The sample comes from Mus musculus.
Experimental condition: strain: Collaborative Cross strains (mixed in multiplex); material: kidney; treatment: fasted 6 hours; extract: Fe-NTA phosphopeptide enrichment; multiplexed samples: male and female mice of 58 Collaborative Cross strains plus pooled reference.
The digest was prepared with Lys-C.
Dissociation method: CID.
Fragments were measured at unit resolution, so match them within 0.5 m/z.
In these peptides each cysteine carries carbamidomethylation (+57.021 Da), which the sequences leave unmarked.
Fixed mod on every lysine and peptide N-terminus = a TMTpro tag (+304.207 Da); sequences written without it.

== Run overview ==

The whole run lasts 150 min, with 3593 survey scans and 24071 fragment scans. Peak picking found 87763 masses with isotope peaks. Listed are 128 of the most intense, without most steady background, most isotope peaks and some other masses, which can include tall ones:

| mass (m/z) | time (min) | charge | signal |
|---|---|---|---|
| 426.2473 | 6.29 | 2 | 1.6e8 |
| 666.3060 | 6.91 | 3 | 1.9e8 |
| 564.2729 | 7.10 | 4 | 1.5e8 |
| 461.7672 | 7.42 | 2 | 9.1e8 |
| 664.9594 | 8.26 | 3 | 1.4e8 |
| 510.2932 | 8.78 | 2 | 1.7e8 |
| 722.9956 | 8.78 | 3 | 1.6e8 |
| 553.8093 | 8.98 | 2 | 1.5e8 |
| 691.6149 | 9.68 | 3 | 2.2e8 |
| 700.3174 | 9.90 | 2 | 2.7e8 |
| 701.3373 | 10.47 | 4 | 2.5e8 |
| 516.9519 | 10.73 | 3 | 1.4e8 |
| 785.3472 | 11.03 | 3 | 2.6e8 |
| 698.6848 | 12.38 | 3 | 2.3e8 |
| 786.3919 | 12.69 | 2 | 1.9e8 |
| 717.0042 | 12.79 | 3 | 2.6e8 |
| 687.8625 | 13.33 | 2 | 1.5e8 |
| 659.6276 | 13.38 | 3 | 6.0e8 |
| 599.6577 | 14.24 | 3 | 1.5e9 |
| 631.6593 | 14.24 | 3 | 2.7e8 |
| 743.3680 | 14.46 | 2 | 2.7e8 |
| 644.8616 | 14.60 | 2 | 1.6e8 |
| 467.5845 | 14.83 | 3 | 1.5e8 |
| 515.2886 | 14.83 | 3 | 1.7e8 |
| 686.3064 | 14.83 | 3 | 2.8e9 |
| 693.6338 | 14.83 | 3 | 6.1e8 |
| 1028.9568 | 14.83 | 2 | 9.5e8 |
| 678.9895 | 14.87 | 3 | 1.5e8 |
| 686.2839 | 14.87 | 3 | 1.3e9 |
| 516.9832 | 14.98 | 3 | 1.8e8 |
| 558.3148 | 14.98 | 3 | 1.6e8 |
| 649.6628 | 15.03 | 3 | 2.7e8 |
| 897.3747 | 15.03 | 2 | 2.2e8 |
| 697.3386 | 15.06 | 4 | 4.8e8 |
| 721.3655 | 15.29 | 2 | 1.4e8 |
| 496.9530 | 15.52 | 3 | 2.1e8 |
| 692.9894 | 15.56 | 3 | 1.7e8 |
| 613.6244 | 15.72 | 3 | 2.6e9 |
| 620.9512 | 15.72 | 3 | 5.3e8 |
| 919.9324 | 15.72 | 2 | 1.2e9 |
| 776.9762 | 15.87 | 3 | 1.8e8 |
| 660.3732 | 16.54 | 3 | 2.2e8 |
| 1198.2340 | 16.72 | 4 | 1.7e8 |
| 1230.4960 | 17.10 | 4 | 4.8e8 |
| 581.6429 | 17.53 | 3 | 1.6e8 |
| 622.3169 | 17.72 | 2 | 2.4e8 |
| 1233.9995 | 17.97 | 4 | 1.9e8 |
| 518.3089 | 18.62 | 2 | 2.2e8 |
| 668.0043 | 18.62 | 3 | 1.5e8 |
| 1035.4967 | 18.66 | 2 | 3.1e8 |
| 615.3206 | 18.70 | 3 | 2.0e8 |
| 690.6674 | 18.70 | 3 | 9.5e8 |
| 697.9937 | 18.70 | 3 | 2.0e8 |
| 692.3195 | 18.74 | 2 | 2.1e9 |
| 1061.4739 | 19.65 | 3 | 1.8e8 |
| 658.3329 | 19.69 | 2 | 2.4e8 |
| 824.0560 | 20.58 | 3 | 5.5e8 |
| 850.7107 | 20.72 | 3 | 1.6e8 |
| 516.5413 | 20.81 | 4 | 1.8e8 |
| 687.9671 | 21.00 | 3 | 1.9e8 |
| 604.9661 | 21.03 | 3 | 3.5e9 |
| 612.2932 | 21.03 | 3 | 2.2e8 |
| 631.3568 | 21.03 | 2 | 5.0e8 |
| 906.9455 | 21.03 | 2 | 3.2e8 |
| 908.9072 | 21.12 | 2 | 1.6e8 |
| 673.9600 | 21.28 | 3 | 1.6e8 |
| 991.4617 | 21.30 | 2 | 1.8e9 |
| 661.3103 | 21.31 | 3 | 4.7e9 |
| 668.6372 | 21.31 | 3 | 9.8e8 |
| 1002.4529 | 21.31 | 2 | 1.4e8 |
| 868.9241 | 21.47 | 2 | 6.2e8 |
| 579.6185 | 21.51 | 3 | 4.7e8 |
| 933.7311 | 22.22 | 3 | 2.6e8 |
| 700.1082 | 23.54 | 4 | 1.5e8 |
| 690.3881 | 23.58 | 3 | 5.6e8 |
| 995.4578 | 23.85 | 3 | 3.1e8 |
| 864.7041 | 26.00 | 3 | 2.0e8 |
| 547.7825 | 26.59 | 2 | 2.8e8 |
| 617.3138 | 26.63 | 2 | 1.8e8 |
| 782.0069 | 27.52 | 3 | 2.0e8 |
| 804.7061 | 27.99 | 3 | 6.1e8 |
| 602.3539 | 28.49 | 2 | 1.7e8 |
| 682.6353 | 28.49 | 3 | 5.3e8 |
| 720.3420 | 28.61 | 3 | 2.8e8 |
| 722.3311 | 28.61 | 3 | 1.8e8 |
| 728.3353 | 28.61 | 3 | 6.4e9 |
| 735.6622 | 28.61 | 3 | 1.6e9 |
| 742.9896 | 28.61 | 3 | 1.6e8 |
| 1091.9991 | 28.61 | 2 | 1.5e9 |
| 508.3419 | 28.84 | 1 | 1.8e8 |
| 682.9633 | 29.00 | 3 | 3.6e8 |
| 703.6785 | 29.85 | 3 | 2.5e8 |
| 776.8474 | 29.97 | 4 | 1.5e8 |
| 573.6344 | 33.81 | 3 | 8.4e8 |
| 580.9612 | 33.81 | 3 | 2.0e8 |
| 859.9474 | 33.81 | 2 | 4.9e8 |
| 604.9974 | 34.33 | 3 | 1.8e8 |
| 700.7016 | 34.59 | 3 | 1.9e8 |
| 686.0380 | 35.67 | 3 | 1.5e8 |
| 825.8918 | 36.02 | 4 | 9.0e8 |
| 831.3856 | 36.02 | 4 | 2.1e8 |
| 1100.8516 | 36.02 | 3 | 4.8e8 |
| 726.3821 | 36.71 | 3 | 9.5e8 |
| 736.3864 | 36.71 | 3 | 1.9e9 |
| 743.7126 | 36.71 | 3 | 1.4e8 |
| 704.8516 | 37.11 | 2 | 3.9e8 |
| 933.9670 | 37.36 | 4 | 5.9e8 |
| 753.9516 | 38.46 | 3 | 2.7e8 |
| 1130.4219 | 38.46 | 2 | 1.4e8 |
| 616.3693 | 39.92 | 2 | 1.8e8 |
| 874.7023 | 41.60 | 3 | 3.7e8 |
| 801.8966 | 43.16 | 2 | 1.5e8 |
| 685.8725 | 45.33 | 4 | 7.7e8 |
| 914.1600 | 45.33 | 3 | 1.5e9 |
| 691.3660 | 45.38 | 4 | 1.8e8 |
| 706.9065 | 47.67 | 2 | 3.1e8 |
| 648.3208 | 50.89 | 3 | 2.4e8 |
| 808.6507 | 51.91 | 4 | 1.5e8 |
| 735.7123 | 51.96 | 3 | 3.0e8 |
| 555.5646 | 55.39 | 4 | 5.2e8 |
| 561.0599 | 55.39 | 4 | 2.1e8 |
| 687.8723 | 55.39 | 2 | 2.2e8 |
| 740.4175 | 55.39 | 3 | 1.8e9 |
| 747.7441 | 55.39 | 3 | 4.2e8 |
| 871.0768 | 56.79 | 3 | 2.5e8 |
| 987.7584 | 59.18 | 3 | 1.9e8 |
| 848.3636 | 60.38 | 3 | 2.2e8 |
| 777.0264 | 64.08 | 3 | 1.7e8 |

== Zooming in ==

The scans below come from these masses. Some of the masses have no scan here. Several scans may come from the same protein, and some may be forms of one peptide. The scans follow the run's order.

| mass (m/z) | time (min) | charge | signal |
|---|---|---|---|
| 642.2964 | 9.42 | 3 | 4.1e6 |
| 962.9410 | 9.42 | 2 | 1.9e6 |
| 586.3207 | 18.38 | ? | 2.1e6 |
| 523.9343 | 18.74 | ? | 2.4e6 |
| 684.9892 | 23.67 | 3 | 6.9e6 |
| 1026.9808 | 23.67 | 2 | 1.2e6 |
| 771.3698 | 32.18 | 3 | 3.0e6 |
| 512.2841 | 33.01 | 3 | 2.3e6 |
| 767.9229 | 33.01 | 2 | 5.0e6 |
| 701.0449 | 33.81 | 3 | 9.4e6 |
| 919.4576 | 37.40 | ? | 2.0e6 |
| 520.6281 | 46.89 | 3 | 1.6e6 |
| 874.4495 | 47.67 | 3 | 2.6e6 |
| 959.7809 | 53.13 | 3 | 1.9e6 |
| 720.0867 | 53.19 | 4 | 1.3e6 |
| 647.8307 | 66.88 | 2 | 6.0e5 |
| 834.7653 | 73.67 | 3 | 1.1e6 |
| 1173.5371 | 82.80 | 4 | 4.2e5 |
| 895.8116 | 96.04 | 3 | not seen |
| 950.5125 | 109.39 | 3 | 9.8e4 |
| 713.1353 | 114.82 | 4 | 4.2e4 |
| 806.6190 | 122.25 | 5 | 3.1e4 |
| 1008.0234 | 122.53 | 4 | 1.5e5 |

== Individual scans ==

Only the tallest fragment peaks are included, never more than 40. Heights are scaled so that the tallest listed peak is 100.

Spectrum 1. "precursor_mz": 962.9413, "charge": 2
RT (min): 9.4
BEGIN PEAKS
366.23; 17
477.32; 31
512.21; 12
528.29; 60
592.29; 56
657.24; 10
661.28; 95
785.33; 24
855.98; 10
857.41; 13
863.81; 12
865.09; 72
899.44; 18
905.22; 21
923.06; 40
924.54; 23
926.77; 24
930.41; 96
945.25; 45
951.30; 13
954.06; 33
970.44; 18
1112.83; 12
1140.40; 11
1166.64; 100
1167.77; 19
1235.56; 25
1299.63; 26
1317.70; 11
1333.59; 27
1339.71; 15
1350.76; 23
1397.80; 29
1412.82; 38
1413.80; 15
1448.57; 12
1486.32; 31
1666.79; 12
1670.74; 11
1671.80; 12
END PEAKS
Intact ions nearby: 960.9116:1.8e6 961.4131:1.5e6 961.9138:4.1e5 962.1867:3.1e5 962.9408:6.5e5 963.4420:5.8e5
Assignments:
528.29: y5
657.24: y6
785.33: y8
899.44: y9
970.44: y10
1166.64: y12
1333.59: y13
1448.57: y14
477.32: b2
592.29: b3
1140.40: b8
1235.56: y13-H3PO4
1350.76: y14-H3PO4
661.28: b4-H3PO4
857.41: b6-H3PO4
1299.63: b11-H3PO4
954.06: prec-H2O++
1167.77: y12 M+1
ID: GDDS[Phospho]PVANGAEPAGQR
Assignment confidence: 99%
Source protein: Epsin-3 (Epn3, Q91W69)

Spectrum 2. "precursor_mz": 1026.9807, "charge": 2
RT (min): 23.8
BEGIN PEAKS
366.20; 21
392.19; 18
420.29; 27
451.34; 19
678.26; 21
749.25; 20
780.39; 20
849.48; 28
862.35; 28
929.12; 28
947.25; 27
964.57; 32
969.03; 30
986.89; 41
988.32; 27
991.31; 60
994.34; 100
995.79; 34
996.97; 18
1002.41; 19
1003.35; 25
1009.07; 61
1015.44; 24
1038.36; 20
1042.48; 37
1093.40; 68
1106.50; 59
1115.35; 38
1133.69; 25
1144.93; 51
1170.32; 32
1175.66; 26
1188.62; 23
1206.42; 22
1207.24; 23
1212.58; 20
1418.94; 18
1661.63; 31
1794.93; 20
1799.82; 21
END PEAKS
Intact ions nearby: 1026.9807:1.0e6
Assignments:
451.34: y1
780.39: y4
947.25: y5
420.29: b1
678.26: b3
749.25: b4
862.35: b5
991.31: b6
1106.50: b7
849.48: y5-H3PO4
964.57: y6-H3PO4
1093.40: y7-H3PO4
1206.42: y8-H3PO4
1175.66: b8-H3PO4
392.19: a1
ID: DEEALEDS[Phospho]AEEK
Assignment confidence: 99%
Source protein: Caveolae-associated protein 2 (Cavin2, Q63918)

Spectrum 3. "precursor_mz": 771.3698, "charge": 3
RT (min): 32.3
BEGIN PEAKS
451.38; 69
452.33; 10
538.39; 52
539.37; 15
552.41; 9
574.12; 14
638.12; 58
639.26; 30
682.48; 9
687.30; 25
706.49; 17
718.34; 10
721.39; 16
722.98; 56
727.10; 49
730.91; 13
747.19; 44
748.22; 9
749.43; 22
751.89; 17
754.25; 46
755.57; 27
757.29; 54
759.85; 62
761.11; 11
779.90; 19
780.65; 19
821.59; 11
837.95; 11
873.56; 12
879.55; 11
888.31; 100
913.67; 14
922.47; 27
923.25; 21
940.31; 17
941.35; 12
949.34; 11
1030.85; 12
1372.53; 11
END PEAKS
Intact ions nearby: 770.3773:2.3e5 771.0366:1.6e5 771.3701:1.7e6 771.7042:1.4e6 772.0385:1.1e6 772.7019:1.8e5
Assignments:
451.38: y1
538.39: y2
754.25: y4
940.31: y5
682.48: y8++
747.19: y9++
749.43: b4
949.34: b6
1372.53: b9
779.90: b10++
888.31: b12++
574.12: b8-H3PO4++
638.12: b9-H3PO4++
730.91: b10-H3PO4++
721.39: a4
922.47: y5-H2O or b13-H2O++
452.33: y1 M+1
539.37: y2 M+1
941.35: y5 M+1
ID: VSEEAES[Phospho]QQWDTSK
Assignment confidence: 98%
Source protein: Spectrin beta chain, non-erythrocytic 1 (Sptbn1, Q62261)

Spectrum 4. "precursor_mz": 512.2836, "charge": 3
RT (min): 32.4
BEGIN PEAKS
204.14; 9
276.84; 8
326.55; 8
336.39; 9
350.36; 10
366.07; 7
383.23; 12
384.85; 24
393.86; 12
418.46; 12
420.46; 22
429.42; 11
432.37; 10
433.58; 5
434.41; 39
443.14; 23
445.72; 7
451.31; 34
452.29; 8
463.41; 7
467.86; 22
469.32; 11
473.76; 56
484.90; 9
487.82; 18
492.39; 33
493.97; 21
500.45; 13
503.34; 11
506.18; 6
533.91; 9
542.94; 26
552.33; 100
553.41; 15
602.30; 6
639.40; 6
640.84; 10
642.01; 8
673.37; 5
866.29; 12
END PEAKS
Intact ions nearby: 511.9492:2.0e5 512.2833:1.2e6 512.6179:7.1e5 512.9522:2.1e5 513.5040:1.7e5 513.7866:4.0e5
Assignments:
451.31: y1
552.33: y2
276.84: y2++
326.55: y3++
418.46: y5++
492.39: b6++
542.94: b7++
602.30: b3-H3PO4
350.36: b4-H3PO4++
393.86: b5-H3PO4++
493.97: b7-H3PO4++
533.91: b7-H2O++
443.14: b5++ or b6-H3PO4++
452.29: y1 M+1
553.41: y2 M+1
ID: DIS[Phospho]PSVTK
Assignment confidence: 99%
Source protein: RING1 and YY1-binding protein (Rybp, Q8CCI5)

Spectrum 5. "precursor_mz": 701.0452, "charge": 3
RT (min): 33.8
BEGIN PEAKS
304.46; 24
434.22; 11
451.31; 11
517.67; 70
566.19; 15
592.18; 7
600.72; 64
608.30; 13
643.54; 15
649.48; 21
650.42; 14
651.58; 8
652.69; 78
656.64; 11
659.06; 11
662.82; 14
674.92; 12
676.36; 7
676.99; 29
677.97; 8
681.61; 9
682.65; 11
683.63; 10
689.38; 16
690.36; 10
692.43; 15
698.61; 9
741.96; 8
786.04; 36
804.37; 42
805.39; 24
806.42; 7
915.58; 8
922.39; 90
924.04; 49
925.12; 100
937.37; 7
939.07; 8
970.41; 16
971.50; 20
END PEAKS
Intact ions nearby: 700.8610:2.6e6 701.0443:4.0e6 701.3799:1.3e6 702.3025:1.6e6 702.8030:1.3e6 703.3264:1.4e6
Assignments:
451.31: y1
517.67: y6++
600.72: y7++
649.48: y8++
434.22: b1
608.30: b3
804.37: b5
741.96: y11-H3PO4++
970.41: b7-H3PO4
681.61: b10-H2O++
805.39: b5 M+1
ID: ESSPVPS[Phospho]PTLDRK
Assignment confidence: 90%
Lower-ranked matches: ESSPVPSPT[Phospho]LDRK, 10%
The fragments leave the site open.
Source protein: Spectrin beta chain, non-erythrocytic 1 (Sptbn1, Q62261)

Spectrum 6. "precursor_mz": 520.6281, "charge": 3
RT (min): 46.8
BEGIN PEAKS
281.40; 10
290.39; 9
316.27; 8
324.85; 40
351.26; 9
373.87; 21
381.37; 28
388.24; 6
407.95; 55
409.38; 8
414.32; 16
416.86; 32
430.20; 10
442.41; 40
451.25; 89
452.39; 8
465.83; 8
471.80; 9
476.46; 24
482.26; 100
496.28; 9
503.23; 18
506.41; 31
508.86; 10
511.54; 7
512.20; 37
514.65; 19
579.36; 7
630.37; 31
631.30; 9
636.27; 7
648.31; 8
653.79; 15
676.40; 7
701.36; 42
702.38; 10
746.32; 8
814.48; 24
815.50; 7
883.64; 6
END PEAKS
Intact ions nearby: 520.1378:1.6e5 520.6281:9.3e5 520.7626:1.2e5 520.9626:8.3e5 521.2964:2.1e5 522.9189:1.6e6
Assignments:
451.25: y1
579.36: y2
290.39: y2++
746.32: y3
373.87: y3++
430.20: y4++
465.83: y5++
630.37: b3
701.36: b4
351.26: b4++
814.48: b5
407.95: b5++
648.31: y3-H3PO4
324.85: y3-H3PO4++
381.37: y4-H3PO4++
416.86: y5-H3PO4++
883.64: b6-H3PO4
442.41: b6-H3PO4++
482.26: b6-H2O++
506.41: b7-H3PO4++
452.39: y1 M+1
631.30: b3 M+1
702.38: b4 M+1
815.50: b5 M+1
ID: PLDAIS[Phospho]QK
Assignment confidence: 99%
Source protein: Brefeldin A-inhibited guanine nucleotide-exchange protein 1 (Arfgef1, G3X9K3)

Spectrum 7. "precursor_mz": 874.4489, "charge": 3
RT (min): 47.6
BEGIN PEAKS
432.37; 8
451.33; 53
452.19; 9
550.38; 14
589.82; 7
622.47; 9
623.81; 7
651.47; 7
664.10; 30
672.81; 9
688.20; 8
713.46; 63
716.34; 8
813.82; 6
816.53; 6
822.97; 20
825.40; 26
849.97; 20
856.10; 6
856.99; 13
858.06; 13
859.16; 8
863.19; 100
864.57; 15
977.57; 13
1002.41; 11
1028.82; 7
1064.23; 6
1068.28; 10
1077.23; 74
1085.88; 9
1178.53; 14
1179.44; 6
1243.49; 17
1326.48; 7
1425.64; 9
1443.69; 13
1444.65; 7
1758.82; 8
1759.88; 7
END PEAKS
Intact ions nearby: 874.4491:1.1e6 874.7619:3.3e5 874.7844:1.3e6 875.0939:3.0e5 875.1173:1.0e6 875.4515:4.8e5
Assignments:
451.33: y1
550.38: y2
651.47: y3
432.37: y5++
977.57: y6
1178.53: y8
589.82: y8++
1002.41: b6
1243.49: b8
622.47: b8++
672.81: b9++
1443.69: b10
822.97: b12++
1758.82: b13
1085.88: b17++
623.81: b9-H3PO4++
1425.64: b10-H2O
713.46: b10-H2O++
813.82: b12-H2O++
1077.23: b17-H2O++
452.19: y1 M+1
1179.44: y8 M+1
1444.65: b10 M+1
1759.88: b13 M+1
ID: SNSLS[Phospho]EQLTVNSNPDTVK
Assignment confidence: 75%
Lower-ranked matches: SNS[Phospho]LSEQLTVNSNPDTVK, 20%; S[Phospho]NSLSEQLTVNSNPDTVK, 5%
The fragments leave the site open.
Source protein: FK506-binding protein 15 (Fkbp15, Q6P9Q6)

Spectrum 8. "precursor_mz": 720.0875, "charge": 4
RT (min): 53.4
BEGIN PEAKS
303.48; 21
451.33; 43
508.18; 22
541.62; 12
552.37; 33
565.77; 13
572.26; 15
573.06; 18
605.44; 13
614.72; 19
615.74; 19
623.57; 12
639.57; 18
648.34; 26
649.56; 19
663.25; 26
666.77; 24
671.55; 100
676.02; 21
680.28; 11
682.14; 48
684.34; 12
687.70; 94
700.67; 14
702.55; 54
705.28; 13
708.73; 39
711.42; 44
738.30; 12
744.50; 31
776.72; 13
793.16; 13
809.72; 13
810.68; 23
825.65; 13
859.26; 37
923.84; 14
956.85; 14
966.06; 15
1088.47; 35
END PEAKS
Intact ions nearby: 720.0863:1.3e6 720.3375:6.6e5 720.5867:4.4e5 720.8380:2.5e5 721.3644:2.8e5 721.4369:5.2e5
Assignments:
451.33: y1
508.18: y2
605.44: y3
614.72: y8++
793.16: y11++
859.26: y12++
923.84: y13++
648.34: b5
711.42: b12++
825.65: b14++
956.85: b16++
565.77: y8-H3PO4++
702.55: b12-H2O++
1088.47: b19-H3PO4++
573.06: y12+++ or b4-H2O
ID: AAGSGPADTEMEEVFDHGS[Phospho]PGK
Assignment confidence: 99%
Source protein: SWI/SNF-related matrix-associated actin-dependent regulator of chromatin subfamily A member 5 (Smarca5, Q91ZW3)

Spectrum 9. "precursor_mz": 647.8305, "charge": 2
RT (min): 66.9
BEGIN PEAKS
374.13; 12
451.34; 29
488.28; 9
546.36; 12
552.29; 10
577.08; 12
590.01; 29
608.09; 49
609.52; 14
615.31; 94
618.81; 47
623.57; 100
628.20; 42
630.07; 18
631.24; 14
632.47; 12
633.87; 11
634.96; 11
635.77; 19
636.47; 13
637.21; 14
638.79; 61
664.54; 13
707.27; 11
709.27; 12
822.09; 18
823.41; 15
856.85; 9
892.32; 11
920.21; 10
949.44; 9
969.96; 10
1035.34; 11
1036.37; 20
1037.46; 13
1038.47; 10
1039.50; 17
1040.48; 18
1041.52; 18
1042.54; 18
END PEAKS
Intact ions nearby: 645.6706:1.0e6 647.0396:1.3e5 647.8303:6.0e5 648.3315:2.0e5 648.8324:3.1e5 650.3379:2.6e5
Assignments: -
ID: unidentified

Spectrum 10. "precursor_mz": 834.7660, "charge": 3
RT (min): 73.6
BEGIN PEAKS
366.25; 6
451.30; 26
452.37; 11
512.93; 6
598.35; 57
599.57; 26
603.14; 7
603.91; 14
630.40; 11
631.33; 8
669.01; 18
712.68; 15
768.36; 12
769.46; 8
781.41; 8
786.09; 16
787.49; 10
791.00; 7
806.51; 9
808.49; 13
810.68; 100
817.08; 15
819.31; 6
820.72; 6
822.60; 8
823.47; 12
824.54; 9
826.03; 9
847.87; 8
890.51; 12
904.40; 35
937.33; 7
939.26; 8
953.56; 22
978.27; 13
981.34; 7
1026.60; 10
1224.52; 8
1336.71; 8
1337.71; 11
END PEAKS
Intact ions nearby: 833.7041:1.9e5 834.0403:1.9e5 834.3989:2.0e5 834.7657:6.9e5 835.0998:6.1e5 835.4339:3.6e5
Assignments:
451.30: y1
598.35: y2
768.36: y4
808.49: b4
1336.71: b9
669.01: b9++
712.68: b10++
981.34: y7-H3PO4
819.31: b13-H3PO4++
769.46: y4 M+1
ID: M[Oxidation]LENQSSLLSGSS[Phospho]GIFK
Assignment confidence: 40%
Lower-ranked matches: M[Oxidation]LENQSSLLSGS[Phospho]SGIFK, 35%; M[Oxidation]LENQSSLLS[Phospho]GSSGIFK, 10%
The fragments leave the site open.
Source protein: Monocarboxylate transporter 10 (Slc16a10, Q3U9N9)

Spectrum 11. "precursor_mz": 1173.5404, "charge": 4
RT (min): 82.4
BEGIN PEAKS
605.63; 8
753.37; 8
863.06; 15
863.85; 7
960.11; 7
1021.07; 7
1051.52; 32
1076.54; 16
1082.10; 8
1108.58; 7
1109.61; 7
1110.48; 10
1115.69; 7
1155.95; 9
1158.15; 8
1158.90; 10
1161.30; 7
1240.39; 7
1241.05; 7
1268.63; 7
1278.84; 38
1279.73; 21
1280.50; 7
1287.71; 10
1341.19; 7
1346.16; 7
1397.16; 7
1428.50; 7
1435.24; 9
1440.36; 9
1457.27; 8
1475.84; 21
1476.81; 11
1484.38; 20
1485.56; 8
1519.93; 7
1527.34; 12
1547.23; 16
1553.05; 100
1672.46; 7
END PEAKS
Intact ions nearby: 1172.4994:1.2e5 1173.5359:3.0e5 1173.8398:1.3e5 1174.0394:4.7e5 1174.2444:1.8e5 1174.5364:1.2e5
Assignments:
1110.48: y8
863.06: y14++
ID: LEDQMQEDREEGSFTEGLS[Phospho]EASLPSGLMEGSAEDAEK via the M+1 peak
Assignment confidence: 15%
Lower-ranked matches: LEDQMQEDREEGSFTEGLSEAS[Phospho]LPSGLMEGSAEDAEK via the M+1 peak, 15%; LEDQMQEDREEGS[Phospho]FTEGLSEASLPSGLMEGSAEDAEK via the M+1 peak, 15%; LEDQMQEDREEGSFT[Phospho]EGLSEASLPSGLMEGSAEDAEK via the M+1 peak, 5%
The fragments leave the site open.
Source protein: Caveolae-associated protein 2 (Cavin2, Q63918), if the peptide is right

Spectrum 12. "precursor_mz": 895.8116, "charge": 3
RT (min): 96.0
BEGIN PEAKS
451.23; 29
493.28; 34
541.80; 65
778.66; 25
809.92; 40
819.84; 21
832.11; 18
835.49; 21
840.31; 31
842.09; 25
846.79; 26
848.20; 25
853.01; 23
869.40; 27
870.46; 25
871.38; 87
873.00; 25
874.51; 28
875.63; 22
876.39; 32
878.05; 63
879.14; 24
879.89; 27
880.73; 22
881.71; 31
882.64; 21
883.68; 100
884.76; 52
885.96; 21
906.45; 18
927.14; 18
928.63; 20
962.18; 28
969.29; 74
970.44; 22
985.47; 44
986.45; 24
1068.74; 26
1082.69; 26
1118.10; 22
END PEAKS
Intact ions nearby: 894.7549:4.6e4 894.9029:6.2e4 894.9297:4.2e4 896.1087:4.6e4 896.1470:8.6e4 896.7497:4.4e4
Assignments:
451.23: y1
985.47: y6
493.28: y6++
1082.69: y7
541.80: y7++
969.29: b6
1118.10: b18++
842.09: b13-H2O++
809.92: y13-H3PO4++ or y12++
970.44: b6 M+1
986.45: y6 M+1
ID: YFPSGIPLLSGS[Phospho]PPPPENK
Assignment confidence: 60%
Lower-ranked matches: YFPSGIPLLS[Phospho]GSPPPPENK, 20%
The fragments leave the site open.
Source protein: Centrosomal protein of 164 kDa (Cep164, Q5DU05), if the peptide is right

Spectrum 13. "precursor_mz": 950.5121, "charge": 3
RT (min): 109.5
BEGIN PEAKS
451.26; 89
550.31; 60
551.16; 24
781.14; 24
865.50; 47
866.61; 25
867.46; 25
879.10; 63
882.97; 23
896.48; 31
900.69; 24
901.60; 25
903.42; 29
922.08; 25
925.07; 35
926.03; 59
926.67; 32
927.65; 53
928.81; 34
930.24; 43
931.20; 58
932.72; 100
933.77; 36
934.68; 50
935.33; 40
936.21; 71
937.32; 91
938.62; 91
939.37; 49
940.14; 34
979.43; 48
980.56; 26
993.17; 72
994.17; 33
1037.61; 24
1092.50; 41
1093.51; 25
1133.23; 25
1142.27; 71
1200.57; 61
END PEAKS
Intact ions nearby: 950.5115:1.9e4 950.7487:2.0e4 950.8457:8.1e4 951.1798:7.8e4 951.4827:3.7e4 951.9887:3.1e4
Assignments:
451.26: y1
550.31: y2
865.50: y5
1092.50: y7
979.43: b6
993.17: b16++
1200.57: b20++
781.14: b13-H3PO4++
936.21: y15++ or b15++
551.16: y2 M+1
866.61: y5 M+1
980.56: b6 M+1
1093.51: y7 M+1
ID: TPESFLGPSASS[Phospho]LVNLDSLVK
Assignment confidence: 25%
Lower-ranked matches: TPES[Phospho]FLGPSASSLVNLDSLVK, 20%; TPESFLGPSAS[Phospho]SLVNLDSLVK, 15%; TPESFLGPS[Phospho]ASSLVNLDSLVK, 15%
The fragments leave the site open.
Source protein: Epsin-3 (Epn3, Q91W69), if the peptide is right

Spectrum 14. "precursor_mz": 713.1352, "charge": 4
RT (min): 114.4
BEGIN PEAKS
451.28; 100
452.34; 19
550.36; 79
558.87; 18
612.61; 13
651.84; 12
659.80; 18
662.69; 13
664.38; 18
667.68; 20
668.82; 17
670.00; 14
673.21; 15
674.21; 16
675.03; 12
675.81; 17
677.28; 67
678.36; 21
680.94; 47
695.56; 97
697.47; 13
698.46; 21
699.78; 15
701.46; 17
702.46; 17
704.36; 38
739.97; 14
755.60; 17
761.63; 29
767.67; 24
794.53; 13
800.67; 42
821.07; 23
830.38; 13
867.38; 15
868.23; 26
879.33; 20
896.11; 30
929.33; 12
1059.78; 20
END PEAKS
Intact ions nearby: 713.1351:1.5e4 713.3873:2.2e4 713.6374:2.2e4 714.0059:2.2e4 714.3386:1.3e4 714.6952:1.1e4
Assignments:
451.28: y1
550.36: y2
739.97: y11++
867.38: y14++
896.11: y15++
879.33: b14++
701.46: b4-H3PO4
677.28: b10-H2O++
680.94: b11-H3PO4++
821.07: b13-H2O++
830.38: b14-H3PO4++ or b13++
452.34: y1 M+1
ID: T[Phospho]PESFLGPSASSLVNLDSLVK
Assignment confidence: 35%
Lower-ranked matches: TPES[Phospho]FLGPSASSLVNLDSLVK, 30%
The fragments leave the site open.
Source protein: Epsin-3 (Epn3, Q91W69), if the peptide is right

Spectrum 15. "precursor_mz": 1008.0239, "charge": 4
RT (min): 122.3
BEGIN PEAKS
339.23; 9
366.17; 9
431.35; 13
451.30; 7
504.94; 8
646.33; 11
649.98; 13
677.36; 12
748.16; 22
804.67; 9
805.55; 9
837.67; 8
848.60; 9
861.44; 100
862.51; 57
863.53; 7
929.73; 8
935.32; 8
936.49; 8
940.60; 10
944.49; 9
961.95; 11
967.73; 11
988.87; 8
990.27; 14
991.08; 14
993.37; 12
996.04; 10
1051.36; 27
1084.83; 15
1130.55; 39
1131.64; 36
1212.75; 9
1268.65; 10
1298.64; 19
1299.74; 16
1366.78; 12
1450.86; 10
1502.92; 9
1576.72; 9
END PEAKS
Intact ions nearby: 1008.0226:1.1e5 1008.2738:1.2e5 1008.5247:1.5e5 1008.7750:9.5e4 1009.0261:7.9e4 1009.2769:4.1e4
Assignments:
451.30: y1
677.36: y3
339.23: y3++
861.44: y5
431.35: y5++
504.94: y6++
1084.83: y17++
646.33: b3
944.49: b6
1130.55: b8
1298.64: b10
649.98: b10++
862.51: y5 M+1
1299.74: b10 M+1
ID: ILDPNSGEPAPVLSS[Phospho]PTPTDLSTFLSFPSPEK
Assignment confidence: 40%
Lower-ranked matches: ILDPNSGEPAPVLSSPTPTDLSTFLS[Phospho]FPSPEK, 10%; ILDPNSGEPAPVLSSPT[Phospho]PTDLSTFLSFPSPEK, 10%; ILDPNSGEPAPVLSSPTPTDLS[Phospho]TFLSFPSPEK, 10%
The fragments leave the site open.
Source protein: Ran GTPase-activating protein 1 (Rangap1, P46061), if the peptide is right

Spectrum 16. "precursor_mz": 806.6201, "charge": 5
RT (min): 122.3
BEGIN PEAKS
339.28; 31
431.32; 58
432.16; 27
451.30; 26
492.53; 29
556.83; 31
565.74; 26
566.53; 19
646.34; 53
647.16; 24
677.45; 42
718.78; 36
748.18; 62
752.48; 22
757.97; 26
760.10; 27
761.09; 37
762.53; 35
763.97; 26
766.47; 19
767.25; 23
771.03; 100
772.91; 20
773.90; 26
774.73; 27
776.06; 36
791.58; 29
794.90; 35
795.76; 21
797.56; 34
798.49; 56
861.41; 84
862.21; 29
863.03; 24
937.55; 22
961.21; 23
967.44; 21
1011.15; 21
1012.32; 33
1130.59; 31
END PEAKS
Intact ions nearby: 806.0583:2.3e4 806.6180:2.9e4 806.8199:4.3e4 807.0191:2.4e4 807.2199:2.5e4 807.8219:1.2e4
Assignments:
451.30: y1
677.45: y3
339.28: y3++
861.41: y5
431.32: y5++
772.91: y11++
646.34: b3
1130.59: b8
647.16: b3 M+1
862.21: y5 M+1
ID: ILDPNSGEPAPVLSS[Phospho]PTPTDLSTFLSFPSPEK
Assignment confidence: 25%
Lower-ranked matches: ILDPNSGEPAPVLSSPT[Phospho]PTDLSTFLSFPSPEK, 10%; ILDPNSGEPAPVLSSPTPTDLSTFLS[Phospho]FPSPEK, 5%; ILDPNSGEPAPVLS[Phospho]SPTPTDLSTFLSFPSPEK, 5%
The fragments leave the site open.
Source protein: Ran GTPase-activating protein 1 (Rangap1, P46061), if the peptide is right

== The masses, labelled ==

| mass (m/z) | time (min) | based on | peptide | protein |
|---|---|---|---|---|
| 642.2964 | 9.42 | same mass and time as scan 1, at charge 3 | GDDS[Phospho]PVANGAEPAGQR | Epn3 |
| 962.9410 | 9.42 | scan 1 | GDDS[Phospho]PVANGAEPAGQR | Epn3 |
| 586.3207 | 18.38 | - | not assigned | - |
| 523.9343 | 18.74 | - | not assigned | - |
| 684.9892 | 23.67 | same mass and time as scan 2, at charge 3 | DEEALEDS[Phospho]AEEK | Cavin2 |
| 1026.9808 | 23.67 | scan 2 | DEEALEDS[Phospho]AEEK | Cavin2 |
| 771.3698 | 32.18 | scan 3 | VSEEAES[Phospho]QQWDTSK | Sptbn1 |
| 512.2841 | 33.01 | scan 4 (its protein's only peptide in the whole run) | DIS[Phospho]PSVTK | Rybp (rests on one peptide) |
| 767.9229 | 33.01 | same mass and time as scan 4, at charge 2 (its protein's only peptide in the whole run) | DIS[Phospho]PSVTK | Rybp (rests on one peptide) |
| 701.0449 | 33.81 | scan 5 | ESSPVPS[Phospho]PTLDRK (site uncertain) | Sptbn1 |
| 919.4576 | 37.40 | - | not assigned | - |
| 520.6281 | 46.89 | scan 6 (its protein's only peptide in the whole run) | PLDAIS[Phospho]QK | Arfgef1 (rests on one peptide) |
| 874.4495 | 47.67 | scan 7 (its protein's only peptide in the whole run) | SNSLS[Phospho]EQLTVNSNPDTVK (site uncertain) | Fkbp15 (rests on one peptide) |
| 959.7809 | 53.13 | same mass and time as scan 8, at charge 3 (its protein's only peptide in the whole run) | AAGSGPADTEMEEVFDHGS[Phospho]PGK | Smarca5 (rests on one peptide) |
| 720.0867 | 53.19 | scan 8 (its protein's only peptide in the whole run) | AAGSGPADTEMEEVFDHGS[Phospho]PGK | Smarca5 (rests on one peptide) |
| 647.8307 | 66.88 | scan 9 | not assigned | - |
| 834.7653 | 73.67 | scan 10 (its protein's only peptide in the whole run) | M[Oxidation]LENQSSLLSGSS[Phospho]GIFK (site uncertain) | Slc16a10 (rests on one peptide) |
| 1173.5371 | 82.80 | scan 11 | LEDQMQEDREEGSFTEGLS[Phospho]EASLPSGLMEGSAEDAEK via the M+1 peak (only a guess) | Cavin2, if the peptide is right |
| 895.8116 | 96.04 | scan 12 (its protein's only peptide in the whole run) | YFPSGIPLLSGS[Phospho]PPPPENK (uncertain) | Cep164, if the peptide is right (rests on one peptide) |
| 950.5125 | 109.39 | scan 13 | TPESFLGPSASS[Phospho]LVNLDSLVK (only a guess) | Epn3, if the peptide is right |
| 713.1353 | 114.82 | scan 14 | T[Phospho]PESFLGPSASSLVNLDSLVK (only a guess) | Epn3, if the peptide is right |
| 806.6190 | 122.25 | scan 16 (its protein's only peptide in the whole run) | ILDPNSGEPAPVLSS[Phospho]PTPTDLSTFLSFPSPEK (only a guess) | Rangap1, if the peptide is right (rests on one peptide) |
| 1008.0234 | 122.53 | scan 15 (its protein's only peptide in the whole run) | ILDPNSGEPAPVLSS[Phospho]PTPTDLSTFLSFPSPEK (only a guess) | Rangap1, if the peptide is right (rests on one peptide) |

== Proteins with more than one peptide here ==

- Scans 3 and 5: 2 peptides of Spectrin beta chain, non-erythrocytic 1 (Sptbn1, Q62261). These scans cover residues 2109-2122 and 2162-2174 of its 2363 residues.